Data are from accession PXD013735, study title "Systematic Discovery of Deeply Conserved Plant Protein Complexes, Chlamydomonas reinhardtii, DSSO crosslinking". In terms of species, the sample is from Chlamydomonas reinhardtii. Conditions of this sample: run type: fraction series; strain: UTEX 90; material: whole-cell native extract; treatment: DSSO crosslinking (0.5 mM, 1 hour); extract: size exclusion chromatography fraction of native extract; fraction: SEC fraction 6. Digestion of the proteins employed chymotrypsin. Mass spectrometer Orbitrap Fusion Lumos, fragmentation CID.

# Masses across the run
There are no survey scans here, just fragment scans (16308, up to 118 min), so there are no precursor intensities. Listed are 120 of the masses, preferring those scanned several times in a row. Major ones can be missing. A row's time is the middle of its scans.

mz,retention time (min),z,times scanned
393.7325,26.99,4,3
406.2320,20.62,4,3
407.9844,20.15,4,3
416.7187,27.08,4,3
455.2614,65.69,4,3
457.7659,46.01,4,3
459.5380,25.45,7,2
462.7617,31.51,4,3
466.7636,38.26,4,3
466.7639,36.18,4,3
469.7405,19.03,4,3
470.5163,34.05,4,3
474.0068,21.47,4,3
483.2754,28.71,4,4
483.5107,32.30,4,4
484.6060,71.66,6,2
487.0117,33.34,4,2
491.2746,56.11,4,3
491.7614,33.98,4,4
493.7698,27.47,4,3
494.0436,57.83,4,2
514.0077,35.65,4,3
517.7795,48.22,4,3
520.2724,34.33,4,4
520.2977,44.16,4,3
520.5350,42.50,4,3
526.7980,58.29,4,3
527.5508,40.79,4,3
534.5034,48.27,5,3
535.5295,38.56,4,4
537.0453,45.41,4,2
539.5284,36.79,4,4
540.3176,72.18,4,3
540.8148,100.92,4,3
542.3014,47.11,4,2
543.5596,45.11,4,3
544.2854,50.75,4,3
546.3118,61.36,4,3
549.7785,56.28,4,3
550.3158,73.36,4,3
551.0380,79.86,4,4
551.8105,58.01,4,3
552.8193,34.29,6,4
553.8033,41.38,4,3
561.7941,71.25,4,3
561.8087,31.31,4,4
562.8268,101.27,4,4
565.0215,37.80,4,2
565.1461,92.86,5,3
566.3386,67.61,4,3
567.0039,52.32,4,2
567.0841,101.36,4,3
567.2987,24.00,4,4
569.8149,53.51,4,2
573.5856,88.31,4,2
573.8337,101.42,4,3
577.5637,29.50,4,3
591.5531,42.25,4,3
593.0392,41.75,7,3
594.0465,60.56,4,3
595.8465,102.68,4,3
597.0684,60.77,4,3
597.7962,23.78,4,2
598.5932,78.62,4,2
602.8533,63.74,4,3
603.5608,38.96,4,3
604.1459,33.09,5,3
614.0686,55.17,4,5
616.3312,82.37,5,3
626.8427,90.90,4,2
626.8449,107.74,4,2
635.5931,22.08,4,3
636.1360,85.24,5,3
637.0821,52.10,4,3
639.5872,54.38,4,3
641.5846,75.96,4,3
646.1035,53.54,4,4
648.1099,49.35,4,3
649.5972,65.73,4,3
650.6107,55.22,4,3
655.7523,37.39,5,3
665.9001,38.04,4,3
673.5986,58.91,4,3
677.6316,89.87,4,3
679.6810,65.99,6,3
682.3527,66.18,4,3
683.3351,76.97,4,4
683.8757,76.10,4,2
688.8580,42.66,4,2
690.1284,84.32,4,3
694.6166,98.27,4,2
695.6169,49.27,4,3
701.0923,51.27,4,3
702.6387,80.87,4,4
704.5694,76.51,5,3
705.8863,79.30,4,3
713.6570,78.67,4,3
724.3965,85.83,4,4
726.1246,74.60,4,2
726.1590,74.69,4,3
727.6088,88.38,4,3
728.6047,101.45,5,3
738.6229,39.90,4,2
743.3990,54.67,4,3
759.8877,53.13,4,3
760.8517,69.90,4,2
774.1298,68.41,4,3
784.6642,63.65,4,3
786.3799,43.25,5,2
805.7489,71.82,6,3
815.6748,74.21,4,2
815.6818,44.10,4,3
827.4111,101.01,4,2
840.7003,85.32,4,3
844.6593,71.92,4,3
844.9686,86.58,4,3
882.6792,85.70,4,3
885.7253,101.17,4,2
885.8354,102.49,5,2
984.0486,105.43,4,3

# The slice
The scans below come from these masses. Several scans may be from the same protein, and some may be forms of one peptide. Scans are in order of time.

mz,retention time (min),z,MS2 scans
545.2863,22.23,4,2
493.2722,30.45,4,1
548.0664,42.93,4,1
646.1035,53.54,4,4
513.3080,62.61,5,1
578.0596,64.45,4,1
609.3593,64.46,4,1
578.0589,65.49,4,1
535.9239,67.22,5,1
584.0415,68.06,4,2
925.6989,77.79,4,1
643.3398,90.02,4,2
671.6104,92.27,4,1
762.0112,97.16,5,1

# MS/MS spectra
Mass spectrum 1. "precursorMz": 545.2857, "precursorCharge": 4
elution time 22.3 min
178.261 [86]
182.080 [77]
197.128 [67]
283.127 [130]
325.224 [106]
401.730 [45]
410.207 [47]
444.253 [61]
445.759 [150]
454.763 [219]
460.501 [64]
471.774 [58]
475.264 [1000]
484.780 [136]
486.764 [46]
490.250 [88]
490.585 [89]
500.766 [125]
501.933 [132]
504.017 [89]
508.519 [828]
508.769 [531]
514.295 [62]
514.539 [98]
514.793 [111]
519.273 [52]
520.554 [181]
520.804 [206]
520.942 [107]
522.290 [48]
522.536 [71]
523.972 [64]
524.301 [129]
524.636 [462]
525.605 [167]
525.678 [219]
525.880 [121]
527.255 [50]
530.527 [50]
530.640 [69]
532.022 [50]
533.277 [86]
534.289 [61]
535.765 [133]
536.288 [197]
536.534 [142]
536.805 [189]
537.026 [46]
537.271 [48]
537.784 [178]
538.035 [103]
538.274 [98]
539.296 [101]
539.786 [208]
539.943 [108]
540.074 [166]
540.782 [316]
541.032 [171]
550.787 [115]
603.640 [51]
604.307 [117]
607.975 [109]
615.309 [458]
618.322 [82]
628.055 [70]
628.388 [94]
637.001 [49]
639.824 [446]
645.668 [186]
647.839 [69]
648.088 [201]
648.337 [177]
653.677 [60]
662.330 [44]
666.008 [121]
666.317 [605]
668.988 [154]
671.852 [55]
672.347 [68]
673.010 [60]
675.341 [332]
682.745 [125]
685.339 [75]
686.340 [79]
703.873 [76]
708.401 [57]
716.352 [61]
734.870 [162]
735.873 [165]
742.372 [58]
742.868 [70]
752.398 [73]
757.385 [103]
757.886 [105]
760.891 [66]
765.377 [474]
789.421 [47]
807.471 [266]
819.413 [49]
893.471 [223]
Peak labels:
  475.264 y8++
  539.786 y9++
  604.307 y10++
  639.824 y11++
  703.873 y12++
  752.398 y13++
  501.933 y13+++
  520.942 y14+++
  607.975 y17+++
  645.668 y18+++
  444.253 b4
  618.322 b6
  675.341 b7
  550.787 b11++
  615.309 b12++
  671.852 b13++
  819.413 y7-NH3
  410.207 y7-NH3++
  789.421 b15-H2O++
  540.782 precursor-H2O++++
  541.032 precursor-NH3++++
Likeliest peptide: SRLSSSGPKAEELPRSRSSF [99%]

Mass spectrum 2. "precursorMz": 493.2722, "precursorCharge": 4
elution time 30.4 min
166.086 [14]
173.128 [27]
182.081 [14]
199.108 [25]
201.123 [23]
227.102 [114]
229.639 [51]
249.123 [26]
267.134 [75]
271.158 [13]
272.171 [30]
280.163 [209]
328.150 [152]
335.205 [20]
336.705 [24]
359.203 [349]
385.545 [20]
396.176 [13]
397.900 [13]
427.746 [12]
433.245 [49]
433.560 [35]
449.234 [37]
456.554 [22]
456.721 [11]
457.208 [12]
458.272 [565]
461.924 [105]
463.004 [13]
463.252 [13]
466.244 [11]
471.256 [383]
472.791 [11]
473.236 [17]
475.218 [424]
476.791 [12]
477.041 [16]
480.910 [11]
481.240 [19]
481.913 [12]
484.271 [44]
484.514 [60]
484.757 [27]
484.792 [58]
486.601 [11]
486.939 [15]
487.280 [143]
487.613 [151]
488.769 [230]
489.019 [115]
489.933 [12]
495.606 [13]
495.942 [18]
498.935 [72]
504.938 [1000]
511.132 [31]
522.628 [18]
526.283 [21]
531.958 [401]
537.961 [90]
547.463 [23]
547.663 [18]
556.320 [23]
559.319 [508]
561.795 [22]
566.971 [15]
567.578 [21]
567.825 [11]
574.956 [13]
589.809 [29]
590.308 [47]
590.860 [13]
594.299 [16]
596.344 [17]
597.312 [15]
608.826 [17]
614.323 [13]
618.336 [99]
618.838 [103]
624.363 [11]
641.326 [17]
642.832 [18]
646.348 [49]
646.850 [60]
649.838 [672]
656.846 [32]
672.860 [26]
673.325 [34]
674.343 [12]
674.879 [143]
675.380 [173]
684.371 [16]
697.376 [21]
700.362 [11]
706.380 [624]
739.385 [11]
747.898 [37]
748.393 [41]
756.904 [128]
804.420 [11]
Peak labels:
  272.171 y2
  359.203 y3
  458.272 y4
  229.639 y4++
  559.319 y5
  280.163 y5++
  336.705 y6++
  556.320 b5
  335.205 b6++
  649.838 b11++
  433.560 b11+++
  706.380 b12++
  471.256 b12+++
  756.904 b13++
  504.938 b13+++
  537.961 b14+++
  566.971 b15+++
  271.158 y5-H2O++
  641.326 b11-NH3++
  697.376 b12-H2O++
  747.898 b13-H2O++
  748.393 b13-NH3++
  488.769 precursor-H2O++++
  489.019 precursor-NH3++++
  173.128 TV-CO internal
  201.123 TV internal
Likeliest peptide: QRGTLLEKEENITVSPR [90%]

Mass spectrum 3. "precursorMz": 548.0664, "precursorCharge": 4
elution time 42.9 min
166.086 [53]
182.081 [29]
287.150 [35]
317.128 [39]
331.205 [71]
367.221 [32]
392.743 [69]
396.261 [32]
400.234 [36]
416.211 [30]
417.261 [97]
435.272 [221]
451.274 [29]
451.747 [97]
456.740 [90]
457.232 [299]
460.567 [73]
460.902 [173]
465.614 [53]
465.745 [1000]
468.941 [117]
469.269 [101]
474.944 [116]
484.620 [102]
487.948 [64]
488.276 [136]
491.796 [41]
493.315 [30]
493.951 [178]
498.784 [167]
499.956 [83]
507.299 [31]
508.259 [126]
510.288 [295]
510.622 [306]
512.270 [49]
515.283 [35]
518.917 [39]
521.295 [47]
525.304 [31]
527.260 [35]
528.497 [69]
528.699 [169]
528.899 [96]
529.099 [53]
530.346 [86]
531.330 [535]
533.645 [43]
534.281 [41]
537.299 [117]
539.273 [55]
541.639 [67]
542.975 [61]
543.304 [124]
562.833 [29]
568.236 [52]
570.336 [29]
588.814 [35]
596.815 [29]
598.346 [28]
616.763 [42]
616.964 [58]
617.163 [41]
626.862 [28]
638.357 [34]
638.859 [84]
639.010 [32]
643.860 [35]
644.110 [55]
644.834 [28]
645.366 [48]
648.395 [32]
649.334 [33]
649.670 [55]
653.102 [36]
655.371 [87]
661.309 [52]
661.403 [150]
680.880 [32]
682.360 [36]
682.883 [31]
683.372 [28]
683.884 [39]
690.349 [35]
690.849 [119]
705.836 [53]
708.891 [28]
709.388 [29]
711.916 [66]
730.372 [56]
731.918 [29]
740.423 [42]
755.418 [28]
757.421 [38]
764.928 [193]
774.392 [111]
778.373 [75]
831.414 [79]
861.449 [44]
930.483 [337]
Peak labels:
  182.081 y1
  645.366 y12++
  680.880 y13++
  764.928 y15++
  510.288 y15+++
  396.261 b4
  493.315 b5
  661.403 b7
  331.205 b7++
  510.622 y15+++ isotope
Likeliest peptide: KVPAPPAPAAAEASGIPRKVVY [90%]

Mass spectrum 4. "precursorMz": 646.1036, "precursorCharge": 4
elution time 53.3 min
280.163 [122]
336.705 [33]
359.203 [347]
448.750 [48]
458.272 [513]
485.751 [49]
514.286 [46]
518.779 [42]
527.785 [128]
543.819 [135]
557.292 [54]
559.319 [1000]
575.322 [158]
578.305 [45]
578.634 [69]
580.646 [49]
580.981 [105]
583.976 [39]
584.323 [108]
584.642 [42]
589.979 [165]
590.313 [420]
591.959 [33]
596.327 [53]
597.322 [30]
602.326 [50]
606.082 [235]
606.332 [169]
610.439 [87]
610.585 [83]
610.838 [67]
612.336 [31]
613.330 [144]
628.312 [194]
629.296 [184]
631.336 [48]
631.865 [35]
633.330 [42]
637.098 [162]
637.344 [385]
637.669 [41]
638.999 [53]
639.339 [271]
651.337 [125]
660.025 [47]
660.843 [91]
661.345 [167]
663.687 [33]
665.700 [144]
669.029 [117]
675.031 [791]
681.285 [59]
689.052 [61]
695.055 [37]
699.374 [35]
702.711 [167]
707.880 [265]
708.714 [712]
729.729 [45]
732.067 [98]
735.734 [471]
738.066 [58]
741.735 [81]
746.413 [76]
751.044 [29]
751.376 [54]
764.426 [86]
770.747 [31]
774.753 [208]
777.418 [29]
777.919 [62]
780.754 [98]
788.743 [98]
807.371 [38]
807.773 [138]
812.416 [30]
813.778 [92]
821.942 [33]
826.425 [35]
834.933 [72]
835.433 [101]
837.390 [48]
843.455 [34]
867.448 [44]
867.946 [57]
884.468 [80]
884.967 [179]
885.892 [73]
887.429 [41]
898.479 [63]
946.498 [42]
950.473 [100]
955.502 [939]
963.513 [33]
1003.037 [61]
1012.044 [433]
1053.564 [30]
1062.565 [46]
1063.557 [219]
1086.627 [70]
Compared with scan 2, the neutral mass is about 611.33 Da heavier. Shared peaks include that scan's y3, y4, y5, y5++ and y6++. Moved by the same mass, divided by the ion's charge: scan 2's b11++ to 955.502 (b17++ here), b12++ to 1012.044 (b18++ here), b12+++ to 675.031 (b18+++ here), b13++ to 1062.565 (b19++ here), b13+++ to 708.714 (b19+++ here).
Peak labels:
  359.203 y3
  458.272 y4
  559.319 y5
  280.163 y5++
  336.705 y6++
  651.337 y11++
  707.880 y12++
  764.426 y13++
  843.455 y15++
  695.055 y18+++
  738.066 y19+++
  780.754 y20+++
  813.778 y21+++
  610.585 y21++++
  612.336 b6
  448.750 b8++
  527.785 b10++
  584.323 b11++
  898.479 b16++
  955.502 b17++
  1012.044 b18++
  675.031 b18+++
  1062.565 b19++
  708.714 b19+++
  741.735 b20+++
  770.747 b21+++
  578.305 y10-NH3++
  518.779 b10-H2O++
  575.322 b11-H2O++
  631.865 b12-H2O++
  946.498 b17-H2O++
  1003.037 b18-H2O++
  1053.564 b19-H2O++
  610.838 y21++++ isotope
Likeliest peptide: AAVQELQRGTLLEKEENITVSPR [99%]

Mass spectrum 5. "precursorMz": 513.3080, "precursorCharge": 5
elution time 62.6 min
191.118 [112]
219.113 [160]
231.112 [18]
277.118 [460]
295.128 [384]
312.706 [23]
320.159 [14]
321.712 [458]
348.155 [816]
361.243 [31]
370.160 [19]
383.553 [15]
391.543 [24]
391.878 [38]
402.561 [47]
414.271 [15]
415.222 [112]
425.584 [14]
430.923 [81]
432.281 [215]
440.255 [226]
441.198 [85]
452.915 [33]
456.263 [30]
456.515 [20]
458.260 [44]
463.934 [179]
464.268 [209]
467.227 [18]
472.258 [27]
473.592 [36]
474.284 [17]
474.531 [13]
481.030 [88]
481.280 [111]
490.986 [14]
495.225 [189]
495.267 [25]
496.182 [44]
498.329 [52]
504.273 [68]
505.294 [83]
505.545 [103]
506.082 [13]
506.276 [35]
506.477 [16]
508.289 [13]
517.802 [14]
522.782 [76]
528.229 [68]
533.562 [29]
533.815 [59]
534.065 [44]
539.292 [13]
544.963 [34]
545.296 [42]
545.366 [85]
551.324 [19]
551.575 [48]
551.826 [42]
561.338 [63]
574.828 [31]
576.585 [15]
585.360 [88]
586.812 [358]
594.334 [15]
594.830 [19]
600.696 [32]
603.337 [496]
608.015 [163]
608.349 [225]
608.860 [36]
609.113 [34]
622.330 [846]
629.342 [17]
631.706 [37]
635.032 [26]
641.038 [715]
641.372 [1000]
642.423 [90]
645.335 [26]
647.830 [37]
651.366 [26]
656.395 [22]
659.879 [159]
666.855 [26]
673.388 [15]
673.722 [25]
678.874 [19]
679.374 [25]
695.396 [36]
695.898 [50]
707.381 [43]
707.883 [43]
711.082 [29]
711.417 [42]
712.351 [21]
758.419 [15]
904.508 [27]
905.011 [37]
Peak labels:
  361.243 y3
  432.281 y4
  545.366 y5
  642.423 y6
  321.712 y6++
  608.015 b17+++
  641.038 b18+++
  673.388 b19+++
  711.082 b20+++
  414.271 y4-H2O
  312.706 y6-H2O++
  608.349 b17+++ isotope
  641.372 b18+++ isotope
  673.722 b19+++ isotope
  711.417 b20+++ isotope
Likeliest peptide: IAVKGEAKPTDKEIIIDVPLATKL [60%]

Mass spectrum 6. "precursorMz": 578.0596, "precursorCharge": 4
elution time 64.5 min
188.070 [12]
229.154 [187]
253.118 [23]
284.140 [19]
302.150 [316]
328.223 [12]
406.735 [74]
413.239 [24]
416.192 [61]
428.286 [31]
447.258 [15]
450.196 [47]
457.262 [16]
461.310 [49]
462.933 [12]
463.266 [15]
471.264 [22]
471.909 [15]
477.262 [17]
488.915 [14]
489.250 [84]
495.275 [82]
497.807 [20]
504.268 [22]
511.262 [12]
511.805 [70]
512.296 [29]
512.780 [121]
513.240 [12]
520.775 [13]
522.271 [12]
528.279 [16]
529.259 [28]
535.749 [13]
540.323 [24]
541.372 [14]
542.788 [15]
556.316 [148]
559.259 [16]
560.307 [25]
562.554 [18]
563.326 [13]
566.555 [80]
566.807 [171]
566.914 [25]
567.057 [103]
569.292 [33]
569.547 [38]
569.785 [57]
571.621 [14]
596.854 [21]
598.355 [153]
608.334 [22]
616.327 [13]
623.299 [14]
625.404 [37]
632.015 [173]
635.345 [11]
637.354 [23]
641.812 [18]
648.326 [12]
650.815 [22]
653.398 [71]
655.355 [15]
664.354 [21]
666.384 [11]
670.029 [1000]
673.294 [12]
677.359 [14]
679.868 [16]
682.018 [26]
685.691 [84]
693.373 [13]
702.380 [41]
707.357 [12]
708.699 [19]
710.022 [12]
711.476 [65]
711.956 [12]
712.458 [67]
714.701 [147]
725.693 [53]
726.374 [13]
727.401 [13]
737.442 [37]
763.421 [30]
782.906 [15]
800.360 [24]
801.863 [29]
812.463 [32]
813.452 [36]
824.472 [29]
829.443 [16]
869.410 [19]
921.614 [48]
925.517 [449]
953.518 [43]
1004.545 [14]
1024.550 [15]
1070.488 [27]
Peak labels:
  302.150 y2
  416.192 y3
  637.354 b14++
  462.933 b15+++
  608.334 b19+++
  632.015 b20+++
  1004.545 b21++
  670.029 b21+++
  702.380 b22+++
  284.140 y2-H2O
  463.266 b15+++ isotope
Likeliest peptide: VAQHAATGKGPIAALGEHLANPW [75%]

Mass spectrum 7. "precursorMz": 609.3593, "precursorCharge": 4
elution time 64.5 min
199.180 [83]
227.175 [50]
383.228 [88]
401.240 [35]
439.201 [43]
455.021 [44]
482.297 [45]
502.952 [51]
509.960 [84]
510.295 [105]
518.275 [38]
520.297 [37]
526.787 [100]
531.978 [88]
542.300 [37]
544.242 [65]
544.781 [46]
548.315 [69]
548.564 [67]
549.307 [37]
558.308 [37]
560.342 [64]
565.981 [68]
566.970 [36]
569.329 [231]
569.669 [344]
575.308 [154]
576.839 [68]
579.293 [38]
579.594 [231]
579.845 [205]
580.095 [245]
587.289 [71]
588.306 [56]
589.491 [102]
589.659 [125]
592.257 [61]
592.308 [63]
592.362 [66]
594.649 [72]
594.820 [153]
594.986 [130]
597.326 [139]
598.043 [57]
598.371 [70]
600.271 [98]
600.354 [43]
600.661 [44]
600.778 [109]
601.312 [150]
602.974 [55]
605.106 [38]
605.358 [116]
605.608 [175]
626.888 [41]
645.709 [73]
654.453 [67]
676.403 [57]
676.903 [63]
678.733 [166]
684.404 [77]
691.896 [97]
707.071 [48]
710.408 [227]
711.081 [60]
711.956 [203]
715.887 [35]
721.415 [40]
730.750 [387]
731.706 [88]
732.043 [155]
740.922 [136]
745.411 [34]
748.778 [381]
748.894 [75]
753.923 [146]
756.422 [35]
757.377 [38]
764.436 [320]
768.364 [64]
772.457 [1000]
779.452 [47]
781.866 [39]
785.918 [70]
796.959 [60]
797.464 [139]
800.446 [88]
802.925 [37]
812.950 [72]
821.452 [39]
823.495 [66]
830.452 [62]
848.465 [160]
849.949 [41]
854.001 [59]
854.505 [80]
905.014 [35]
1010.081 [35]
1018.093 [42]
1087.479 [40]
Peak labels:
  401.240 y4
  227.175 b2
  676.403 b13++
  740.922 b14++
  797.464 b15++
  531.978 b15+++
  854.001 b16++
  569.669 b16+++
  645.709 b18+++
  678.733 b19+++
  711.081 b20+++
  748.778 b21+++
  772.457 b22+++
  383.228 y4-H2O
  482.297 y5-H2O
  597.326 y6-H2O
  710.408 y7-H2O
  823.495 y8-H2O
  753.923 y14-H2O++
  199.180 a2
  605.106 precursor-NH3++++
  676.903 b13++ isotope
  854.505 b16++ isotope
Likeliest peptide: LIAVKGEAKPTDKEIIIDVPLAT [90%]

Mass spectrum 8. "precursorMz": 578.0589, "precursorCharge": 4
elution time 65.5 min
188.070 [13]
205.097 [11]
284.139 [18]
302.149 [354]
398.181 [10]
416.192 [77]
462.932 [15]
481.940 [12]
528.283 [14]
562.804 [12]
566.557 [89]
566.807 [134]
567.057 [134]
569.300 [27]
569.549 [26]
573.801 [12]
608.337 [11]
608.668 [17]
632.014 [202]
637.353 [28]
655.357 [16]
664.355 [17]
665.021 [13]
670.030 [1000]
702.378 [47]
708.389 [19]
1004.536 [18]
Peak labels:
  205.097 y1
  302.149 y2
  416.192 y3
  637.353 b14++
  462.932 b15+++
  481.940 b16+++
  608.337 b19+++
  632.014 b20+++
  1004.536 b21++
  670.030 b21+++
  702.378 b22+++
  284.139 y2-H2O
  398.181 y3-H2O
  573.801 precursor-NH3++++
  608.668 b19+++ isotope
Likeliest peptide: VAQHAATGKGPIAALGEHLANPW [90%]

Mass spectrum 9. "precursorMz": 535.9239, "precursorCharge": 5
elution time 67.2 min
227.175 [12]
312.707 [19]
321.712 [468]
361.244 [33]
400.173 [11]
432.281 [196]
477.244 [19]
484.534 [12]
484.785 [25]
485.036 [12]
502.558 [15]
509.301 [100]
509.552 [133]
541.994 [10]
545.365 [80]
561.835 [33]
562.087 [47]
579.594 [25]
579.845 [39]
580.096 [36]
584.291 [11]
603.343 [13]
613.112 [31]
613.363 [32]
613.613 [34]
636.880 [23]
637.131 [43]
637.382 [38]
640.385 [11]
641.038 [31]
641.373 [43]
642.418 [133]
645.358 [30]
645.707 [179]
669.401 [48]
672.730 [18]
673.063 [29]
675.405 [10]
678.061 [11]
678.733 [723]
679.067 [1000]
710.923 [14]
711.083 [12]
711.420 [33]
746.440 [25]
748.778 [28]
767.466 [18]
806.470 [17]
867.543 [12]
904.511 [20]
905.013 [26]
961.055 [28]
Relative to scan 7, the neutral mass is about 241.18 Da heavier. Recurring here: that scan's b2, b18+++, b19+++, b20+++ and b21+++. Shifted by that mass: that scan's y4 to 642.418 (y6 here).
Peak labels:
  361.244 y3
  432.281 y4
  545.365 y5
  642.418 y6
  321.712 y6++
  227.175 b2
  645.707 b18+++
  678.733 b19+++
  711.083 b20+++
  748.778 b21+++
  312.707 y6-H2O++
  603.343 b12-H2O++
  679.067 b19+++ isotope
Likeliest peptide: LIAVKGEAKPTDKEIIIDVPLATKL [90%]

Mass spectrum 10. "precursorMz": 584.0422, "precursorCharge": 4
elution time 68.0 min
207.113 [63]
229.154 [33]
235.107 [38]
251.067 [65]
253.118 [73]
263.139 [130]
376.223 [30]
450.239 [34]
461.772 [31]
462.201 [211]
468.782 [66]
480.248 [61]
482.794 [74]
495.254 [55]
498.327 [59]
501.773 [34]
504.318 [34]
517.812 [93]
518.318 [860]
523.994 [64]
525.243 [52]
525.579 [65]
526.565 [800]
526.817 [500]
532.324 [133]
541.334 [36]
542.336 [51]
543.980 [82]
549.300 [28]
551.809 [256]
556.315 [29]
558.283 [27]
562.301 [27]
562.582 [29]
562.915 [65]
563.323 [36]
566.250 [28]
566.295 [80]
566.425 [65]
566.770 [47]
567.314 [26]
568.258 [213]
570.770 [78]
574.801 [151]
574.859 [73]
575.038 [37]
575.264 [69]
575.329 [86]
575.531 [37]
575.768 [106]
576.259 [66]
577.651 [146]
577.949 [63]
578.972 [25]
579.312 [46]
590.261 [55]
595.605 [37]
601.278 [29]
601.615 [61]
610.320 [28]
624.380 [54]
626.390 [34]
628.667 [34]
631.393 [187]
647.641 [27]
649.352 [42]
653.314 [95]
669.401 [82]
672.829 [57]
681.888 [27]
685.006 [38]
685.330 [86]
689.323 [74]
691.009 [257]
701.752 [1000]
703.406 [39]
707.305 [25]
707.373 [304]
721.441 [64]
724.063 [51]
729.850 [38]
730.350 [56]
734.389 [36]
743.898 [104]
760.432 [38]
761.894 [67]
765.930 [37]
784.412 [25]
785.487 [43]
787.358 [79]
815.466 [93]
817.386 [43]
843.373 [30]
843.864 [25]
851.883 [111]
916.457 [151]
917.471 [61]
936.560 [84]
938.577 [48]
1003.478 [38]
Peak labels:
  263.139 y2
  376.223 y3
  532.324 y4
  631.393 y5
  760.432 y6
  495.254 y8++
  624.380 b5
  672.829 b11++
  729.850 b12++
  787.358 b13++
  525.243 b13+++
  851.883 b14++
  568.258 b14+++
  601.278 b15+++
  653.314 b16+++
  691.009 b17+++
  843.373 b14-NH3++
  525.579 b13+++ isotope
  601.615 b15+++ isotope
  730.350 b12++ isotope
Likeliest peptide: KERLPDDM[Oxidation]LTENDEVRLPF [90%]

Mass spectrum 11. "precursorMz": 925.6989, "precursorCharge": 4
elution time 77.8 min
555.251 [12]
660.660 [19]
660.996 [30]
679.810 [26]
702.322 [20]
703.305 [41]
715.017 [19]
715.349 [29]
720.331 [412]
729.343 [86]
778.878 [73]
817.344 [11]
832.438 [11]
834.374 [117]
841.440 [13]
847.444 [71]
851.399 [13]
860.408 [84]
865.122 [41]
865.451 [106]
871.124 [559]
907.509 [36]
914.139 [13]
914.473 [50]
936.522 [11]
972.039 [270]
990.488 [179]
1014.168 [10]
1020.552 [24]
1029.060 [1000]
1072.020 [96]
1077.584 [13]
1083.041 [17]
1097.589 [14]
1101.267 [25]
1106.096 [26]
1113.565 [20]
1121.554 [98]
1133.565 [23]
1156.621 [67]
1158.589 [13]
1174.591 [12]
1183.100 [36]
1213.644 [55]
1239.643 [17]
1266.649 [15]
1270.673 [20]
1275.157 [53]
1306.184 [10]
Peak labels:
  990.488 y20++
  660.660 y20+++
  1072.020 y21++
  715.017 y21+++
  1121.554 y22++
  679.810 b15++
  729.343 b16++
  778.878 b17++
  860.408 b18++
  720.331 b16-H2O++
  851.399 b18-H2O++
  660.996 y20+++ isotope
  715.349 y21+++ isotope
Likeliest peptide: VAM[Oxidation]AAAEGQRGDAGGVVYPGGAFDPLGFAKDSSKSGEL isolated at M+1 [60%]

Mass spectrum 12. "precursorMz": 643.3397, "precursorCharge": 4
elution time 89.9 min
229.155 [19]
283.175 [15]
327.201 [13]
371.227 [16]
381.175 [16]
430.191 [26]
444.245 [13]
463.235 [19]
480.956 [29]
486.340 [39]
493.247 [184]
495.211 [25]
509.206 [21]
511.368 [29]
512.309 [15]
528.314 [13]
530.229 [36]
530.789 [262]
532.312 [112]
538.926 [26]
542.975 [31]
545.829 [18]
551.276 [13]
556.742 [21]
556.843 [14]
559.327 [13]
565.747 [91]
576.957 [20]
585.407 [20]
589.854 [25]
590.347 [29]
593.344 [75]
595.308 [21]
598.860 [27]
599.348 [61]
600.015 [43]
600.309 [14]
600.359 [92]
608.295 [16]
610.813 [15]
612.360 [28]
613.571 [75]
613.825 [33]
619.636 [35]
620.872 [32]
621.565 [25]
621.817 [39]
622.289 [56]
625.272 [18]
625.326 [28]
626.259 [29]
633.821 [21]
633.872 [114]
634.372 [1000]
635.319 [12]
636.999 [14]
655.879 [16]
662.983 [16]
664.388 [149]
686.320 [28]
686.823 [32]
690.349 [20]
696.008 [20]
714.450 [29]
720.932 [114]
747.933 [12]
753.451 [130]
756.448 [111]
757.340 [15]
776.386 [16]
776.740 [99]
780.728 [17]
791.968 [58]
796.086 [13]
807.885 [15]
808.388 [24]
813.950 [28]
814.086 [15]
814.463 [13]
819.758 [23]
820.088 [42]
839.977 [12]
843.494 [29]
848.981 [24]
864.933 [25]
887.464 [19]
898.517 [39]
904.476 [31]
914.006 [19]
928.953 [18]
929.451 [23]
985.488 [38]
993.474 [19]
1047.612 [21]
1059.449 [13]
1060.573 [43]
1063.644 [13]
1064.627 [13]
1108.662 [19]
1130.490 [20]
Peak labels:
  486.340 y4
  585.407 y5
  714.450 y6
  843.494 y7
  556.843 y9++
  600.359 y10++
  664.388 y11++
  720.932 y12++
  480.956 y12+++
  756.448 y13++
  791.968 y14++
  528.314 y14+++
  914.006 y16++
  776.740 y20+++
  819.758 y21+++
  430.191 b7++
  1059.449 b9
  530.229 b9++
  1130.490 b10
  565.747 b10++
  622.289 b11++
  686.320 b12++
  807.885 b14++
  538.926 b14+++
  928.953 b16++
  619.636 b16+++
  993.474 b17++
  780.728 b20+++
  655.879 y11-NH3++
  747.933 y13-NH3++
  556.742 b10-H2O++
  686.823 b12++ isotope
  808.388 b14++ isotope
  820.088 y21+++ isotope
  929.451 b16++ isotope
Likeliest peptide: IEC[Carbamidomethyl]RGQDEAALQSRIEEVVRVL [99%]

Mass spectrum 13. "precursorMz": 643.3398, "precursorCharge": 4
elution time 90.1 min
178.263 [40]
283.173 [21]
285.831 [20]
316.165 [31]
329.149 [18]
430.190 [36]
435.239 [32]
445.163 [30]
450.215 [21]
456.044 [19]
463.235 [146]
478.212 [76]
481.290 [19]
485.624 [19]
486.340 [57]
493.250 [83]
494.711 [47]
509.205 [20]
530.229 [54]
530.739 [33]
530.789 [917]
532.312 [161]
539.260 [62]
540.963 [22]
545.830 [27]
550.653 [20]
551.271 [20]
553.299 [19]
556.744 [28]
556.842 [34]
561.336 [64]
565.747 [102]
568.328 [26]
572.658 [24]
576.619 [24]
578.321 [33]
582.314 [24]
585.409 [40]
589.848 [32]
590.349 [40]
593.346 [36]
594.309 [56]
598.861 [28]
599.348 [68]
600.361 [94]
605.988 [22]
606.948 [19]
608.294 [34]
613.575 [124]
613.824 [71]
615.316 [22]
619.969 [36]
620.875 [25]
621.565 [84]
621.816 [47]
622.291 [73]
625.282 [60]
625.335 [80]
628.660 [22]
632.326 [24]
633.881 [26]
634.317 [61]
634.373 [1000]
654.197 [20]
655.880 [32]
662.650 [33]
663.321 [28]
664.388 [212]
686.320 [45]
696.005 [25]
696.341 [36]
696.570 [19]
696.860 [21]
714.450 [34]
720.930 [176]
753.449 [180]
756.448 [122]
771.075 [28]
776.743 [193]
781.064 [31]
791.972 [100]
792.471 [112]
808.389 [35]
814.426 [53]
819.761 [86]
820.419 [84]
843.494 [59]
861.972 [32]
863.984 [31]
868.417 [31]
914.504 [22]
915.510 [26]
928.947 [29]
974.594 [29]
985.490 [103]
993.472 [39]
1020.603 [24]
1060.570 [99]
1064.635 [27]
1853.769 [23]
The same precursor as scan 12 and at about the same time. The peaks in common include scan 12's y9++, y10++, y11++, y12++, y13++, y14++, y20+++ and y21+++.
Peak labels:
  486.340 y4
  585.409 y5
  714.450 y6
  843.494 y7
  556.842 y9++
  600.361 y10++
  664.388 y11++
  720.930 y12++
  756.448 y13++
  791.972 y14++
  776.743 y20+++
  819.761 y21+++
  430.190 b7++
  494.711 b8++
  530.229 b9++
  565.747 b10++
  622.291 b11++
  686.320 b12++
  576.619 b15+++
  928.947 b16++
  993.472 b17++
  662.650 b17+++
  655.880 y11-NH3++
  556.744 b10-H2O++
  792.471 y14++ isotope
Likeliest peptide: IEC[Carbamidomethyl]RGQDEAALQSRIEEVVRVL [99%]

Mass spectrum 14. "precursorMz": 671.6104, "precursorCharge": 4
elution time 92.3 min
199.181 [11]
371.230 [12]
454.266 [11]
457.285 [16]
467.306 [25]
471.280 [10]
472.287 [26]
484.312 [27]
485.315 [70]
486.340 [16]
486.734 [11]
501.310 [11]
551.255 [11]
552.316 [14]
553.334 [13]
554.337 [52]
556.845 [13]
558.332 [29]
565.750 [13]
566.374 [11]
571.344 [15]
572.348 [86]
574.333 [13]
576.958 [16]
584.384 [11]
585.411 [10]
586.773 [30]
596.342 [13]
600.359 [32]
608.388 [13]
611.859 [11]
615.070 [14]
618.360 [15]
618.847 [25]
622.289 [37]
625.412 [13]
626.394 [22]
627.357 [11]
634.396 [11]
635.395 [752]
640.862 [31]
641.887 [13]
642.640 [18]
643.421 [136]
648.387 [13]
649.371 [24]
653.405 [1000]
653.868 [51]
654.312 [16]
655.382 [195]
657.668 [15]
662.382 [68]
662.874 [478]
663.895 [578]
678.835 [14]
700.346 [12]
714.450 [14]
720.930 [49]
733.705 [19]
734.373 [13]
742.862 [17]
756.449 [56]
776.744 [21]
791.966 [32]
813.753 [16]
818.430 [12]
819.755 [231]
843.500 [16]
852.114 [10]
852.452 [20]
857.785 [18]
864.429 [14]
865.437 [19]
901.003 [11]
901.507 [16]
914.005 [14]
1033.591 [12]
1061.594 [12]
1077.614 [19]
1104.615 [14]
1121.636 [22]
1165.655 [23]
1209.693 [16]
Against scan 13, this peptide measures about 113.08 Da heavier. The peaks in common include that scan's y7, y9++, y10++, y12++, y13++, y14++, y20+++ and y21+++. Shifted by that mass, divided by the ion's charge: that scan's b7++ to 486.734 (b8++ here), b8++ to 551.255 (b9++ here), b9++ to 586.773 (b10++ here), b10++ to 622.289 (b11++ here), b11++ to 678.835 (b12++ here).
Peak labels:
  486.340 y4
  585.411 y5
  714.450 y6
  843.500 y7
  556.845 y9++
  600.359 y10++
  720.930 y12++
  756.449 y13++
  791.966 y14++
  914.005 y16++
  776.744 y20+++
  819.755 y21+++
  615.070 y21++++
  486.734 b8++
  551.255 b9++
  586.773 b10++
  622.289 b11++
  678.835 b12++
  742.862 b13++
  864.429 b15++
  700.346 b18+++
  818.430 b21+++
  655.382 y11-H2O++
  199.181 a2
Likeliest peptide: LIEC[Carbamidomethyl]RGQDEAALQSRIEEVVRVL [99%]

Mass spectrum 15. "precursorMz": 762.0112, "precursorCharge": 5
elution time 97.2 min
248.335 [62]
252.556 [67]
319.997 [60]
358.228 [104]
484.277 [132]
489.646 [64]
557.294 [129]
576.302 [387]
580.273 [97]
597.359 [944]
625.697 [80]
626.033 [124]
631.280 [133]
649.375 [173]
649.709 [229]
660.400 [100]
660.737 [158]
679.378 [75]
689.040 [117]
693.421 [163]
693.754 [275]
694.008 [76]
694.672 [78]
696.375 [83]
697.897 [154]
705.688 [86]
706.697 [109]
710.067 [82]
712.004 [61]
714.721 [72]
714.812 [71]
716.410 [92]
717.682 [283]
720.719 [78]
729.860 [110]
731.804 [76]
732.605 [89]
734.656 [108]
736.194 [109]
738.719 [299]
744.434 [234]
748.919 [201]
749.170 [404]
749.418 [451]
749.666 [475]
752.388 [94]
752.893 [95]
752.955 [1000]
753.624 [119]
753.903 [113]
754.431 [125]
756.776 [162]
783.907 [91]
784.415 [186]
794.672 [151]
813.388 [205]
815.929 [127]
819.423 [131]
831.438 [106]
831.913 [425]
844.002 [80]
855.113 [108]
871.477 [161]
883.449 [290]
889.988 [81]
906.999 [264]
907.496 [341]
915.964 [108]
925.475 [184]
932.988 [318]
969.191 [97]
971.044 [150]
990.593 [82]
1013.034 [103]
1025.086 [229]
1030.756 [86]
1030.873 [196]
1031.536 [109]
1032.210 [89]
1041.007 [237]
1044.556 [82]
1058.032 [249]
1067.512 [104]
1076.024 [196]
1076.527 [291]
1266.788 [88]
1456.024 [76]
Peak labels:
  358.228 y6++
  871.477 y17++
  906.999 y18++
  971.044 y19++
  813.388 b7
  783.907 b15++
  819.423 b16++
  883.449 b17++
  932.988 b18++
  831.438 b25+++
  855.113 b26+++
  1030.873 b31+++
  784.415 b15++ isotope
  907.496 y18++ isotope
Likeliest peptide: ANREQVDAARAELAAAQVKASQAAAALLDADKRVAEL isolated at M+1 [90%]

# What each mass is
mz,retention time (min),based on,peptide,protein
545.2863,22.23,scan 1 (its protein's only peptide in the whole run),SRLSSSGPKAEELPRSRSSF,NAD-dependent epimerase/dehydratase domain-containing protein (A8IIK4) (rests on one peptide)
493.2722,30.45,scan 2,QRGTLLEKEENITVSPR,PSAF
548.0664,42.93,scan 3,KVPAPPAPAAAEASGIPRKVVY,D-lactate dehydrogenase (cytochrome) (A8J2E9)
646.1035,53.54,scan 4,AAVQELQRGTLLEKEENITVSPR,PSAF
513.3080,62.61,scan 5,IAVKGEAKPTDKEIIIDVPLATKL (uncertain),"PSAF, if the peptide is right"
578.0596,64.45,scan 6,VAQHAATGKGPIAALGEHLANPW (uncertain),"Lhca1, if the peptide is right"
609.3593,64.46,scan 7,LIAVKGEAKPTDKEIIIDVPLAT,PSAF
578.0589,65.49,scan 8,VAQHAATGKGPIAALGEHLANPW,Lhca1
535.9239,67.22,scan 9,LIAVKGEAKPTDKEIIIDVPLATKL,PSAF
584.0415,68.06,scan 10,KERLPDDM[Oxidation]LTENDEVRLPF,ATP-dependent Clp protease proteolytic subunit (A8IH07)
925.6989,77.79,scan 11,VAM[Oxidation]AAAEGQRGDAGGVVYPGGAFDPLGFAKDSSKSGEL isolated at M+1 (uncertain),"Lhca1, if the peptide is right"
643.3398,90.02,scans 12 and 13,IEC[Carbamidomethyl]RGQDEAALQSRIEEVVRVL,D-lactate dehydrogenase (cytochrome) (A8J2E9)
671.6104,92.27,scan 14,LIEC[Carbamidomethyl]RGQDEAALQSRIEEVVRVL,D-lactate dehydrogenase (cytochrome) (A8J2E9)
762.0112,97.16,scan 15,ANREQVDAARAELAAAQVKASQAAAALLDADKRVAEL isolated at M+1,NAD(P)-binding domain-containing protein (A0A2K3DN68)

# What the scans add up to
- Scans 2, 4, 7 and 9: 4 peptides of Photosystem I reaction center subunit III, chloroplastic (PSAF, P12356). These scans cover residues 171-195 and 205-227 of its 227 residues. Scan 5 may belong here too.
- Scans 3, 12, 13 and 14: 3 peptides of D-lactate dehydrogenase (cytochrome) (CHLRE_06g288700v5, A8J2E9). These scans cover residues 451-473 and 836-857 of its 1095 residues.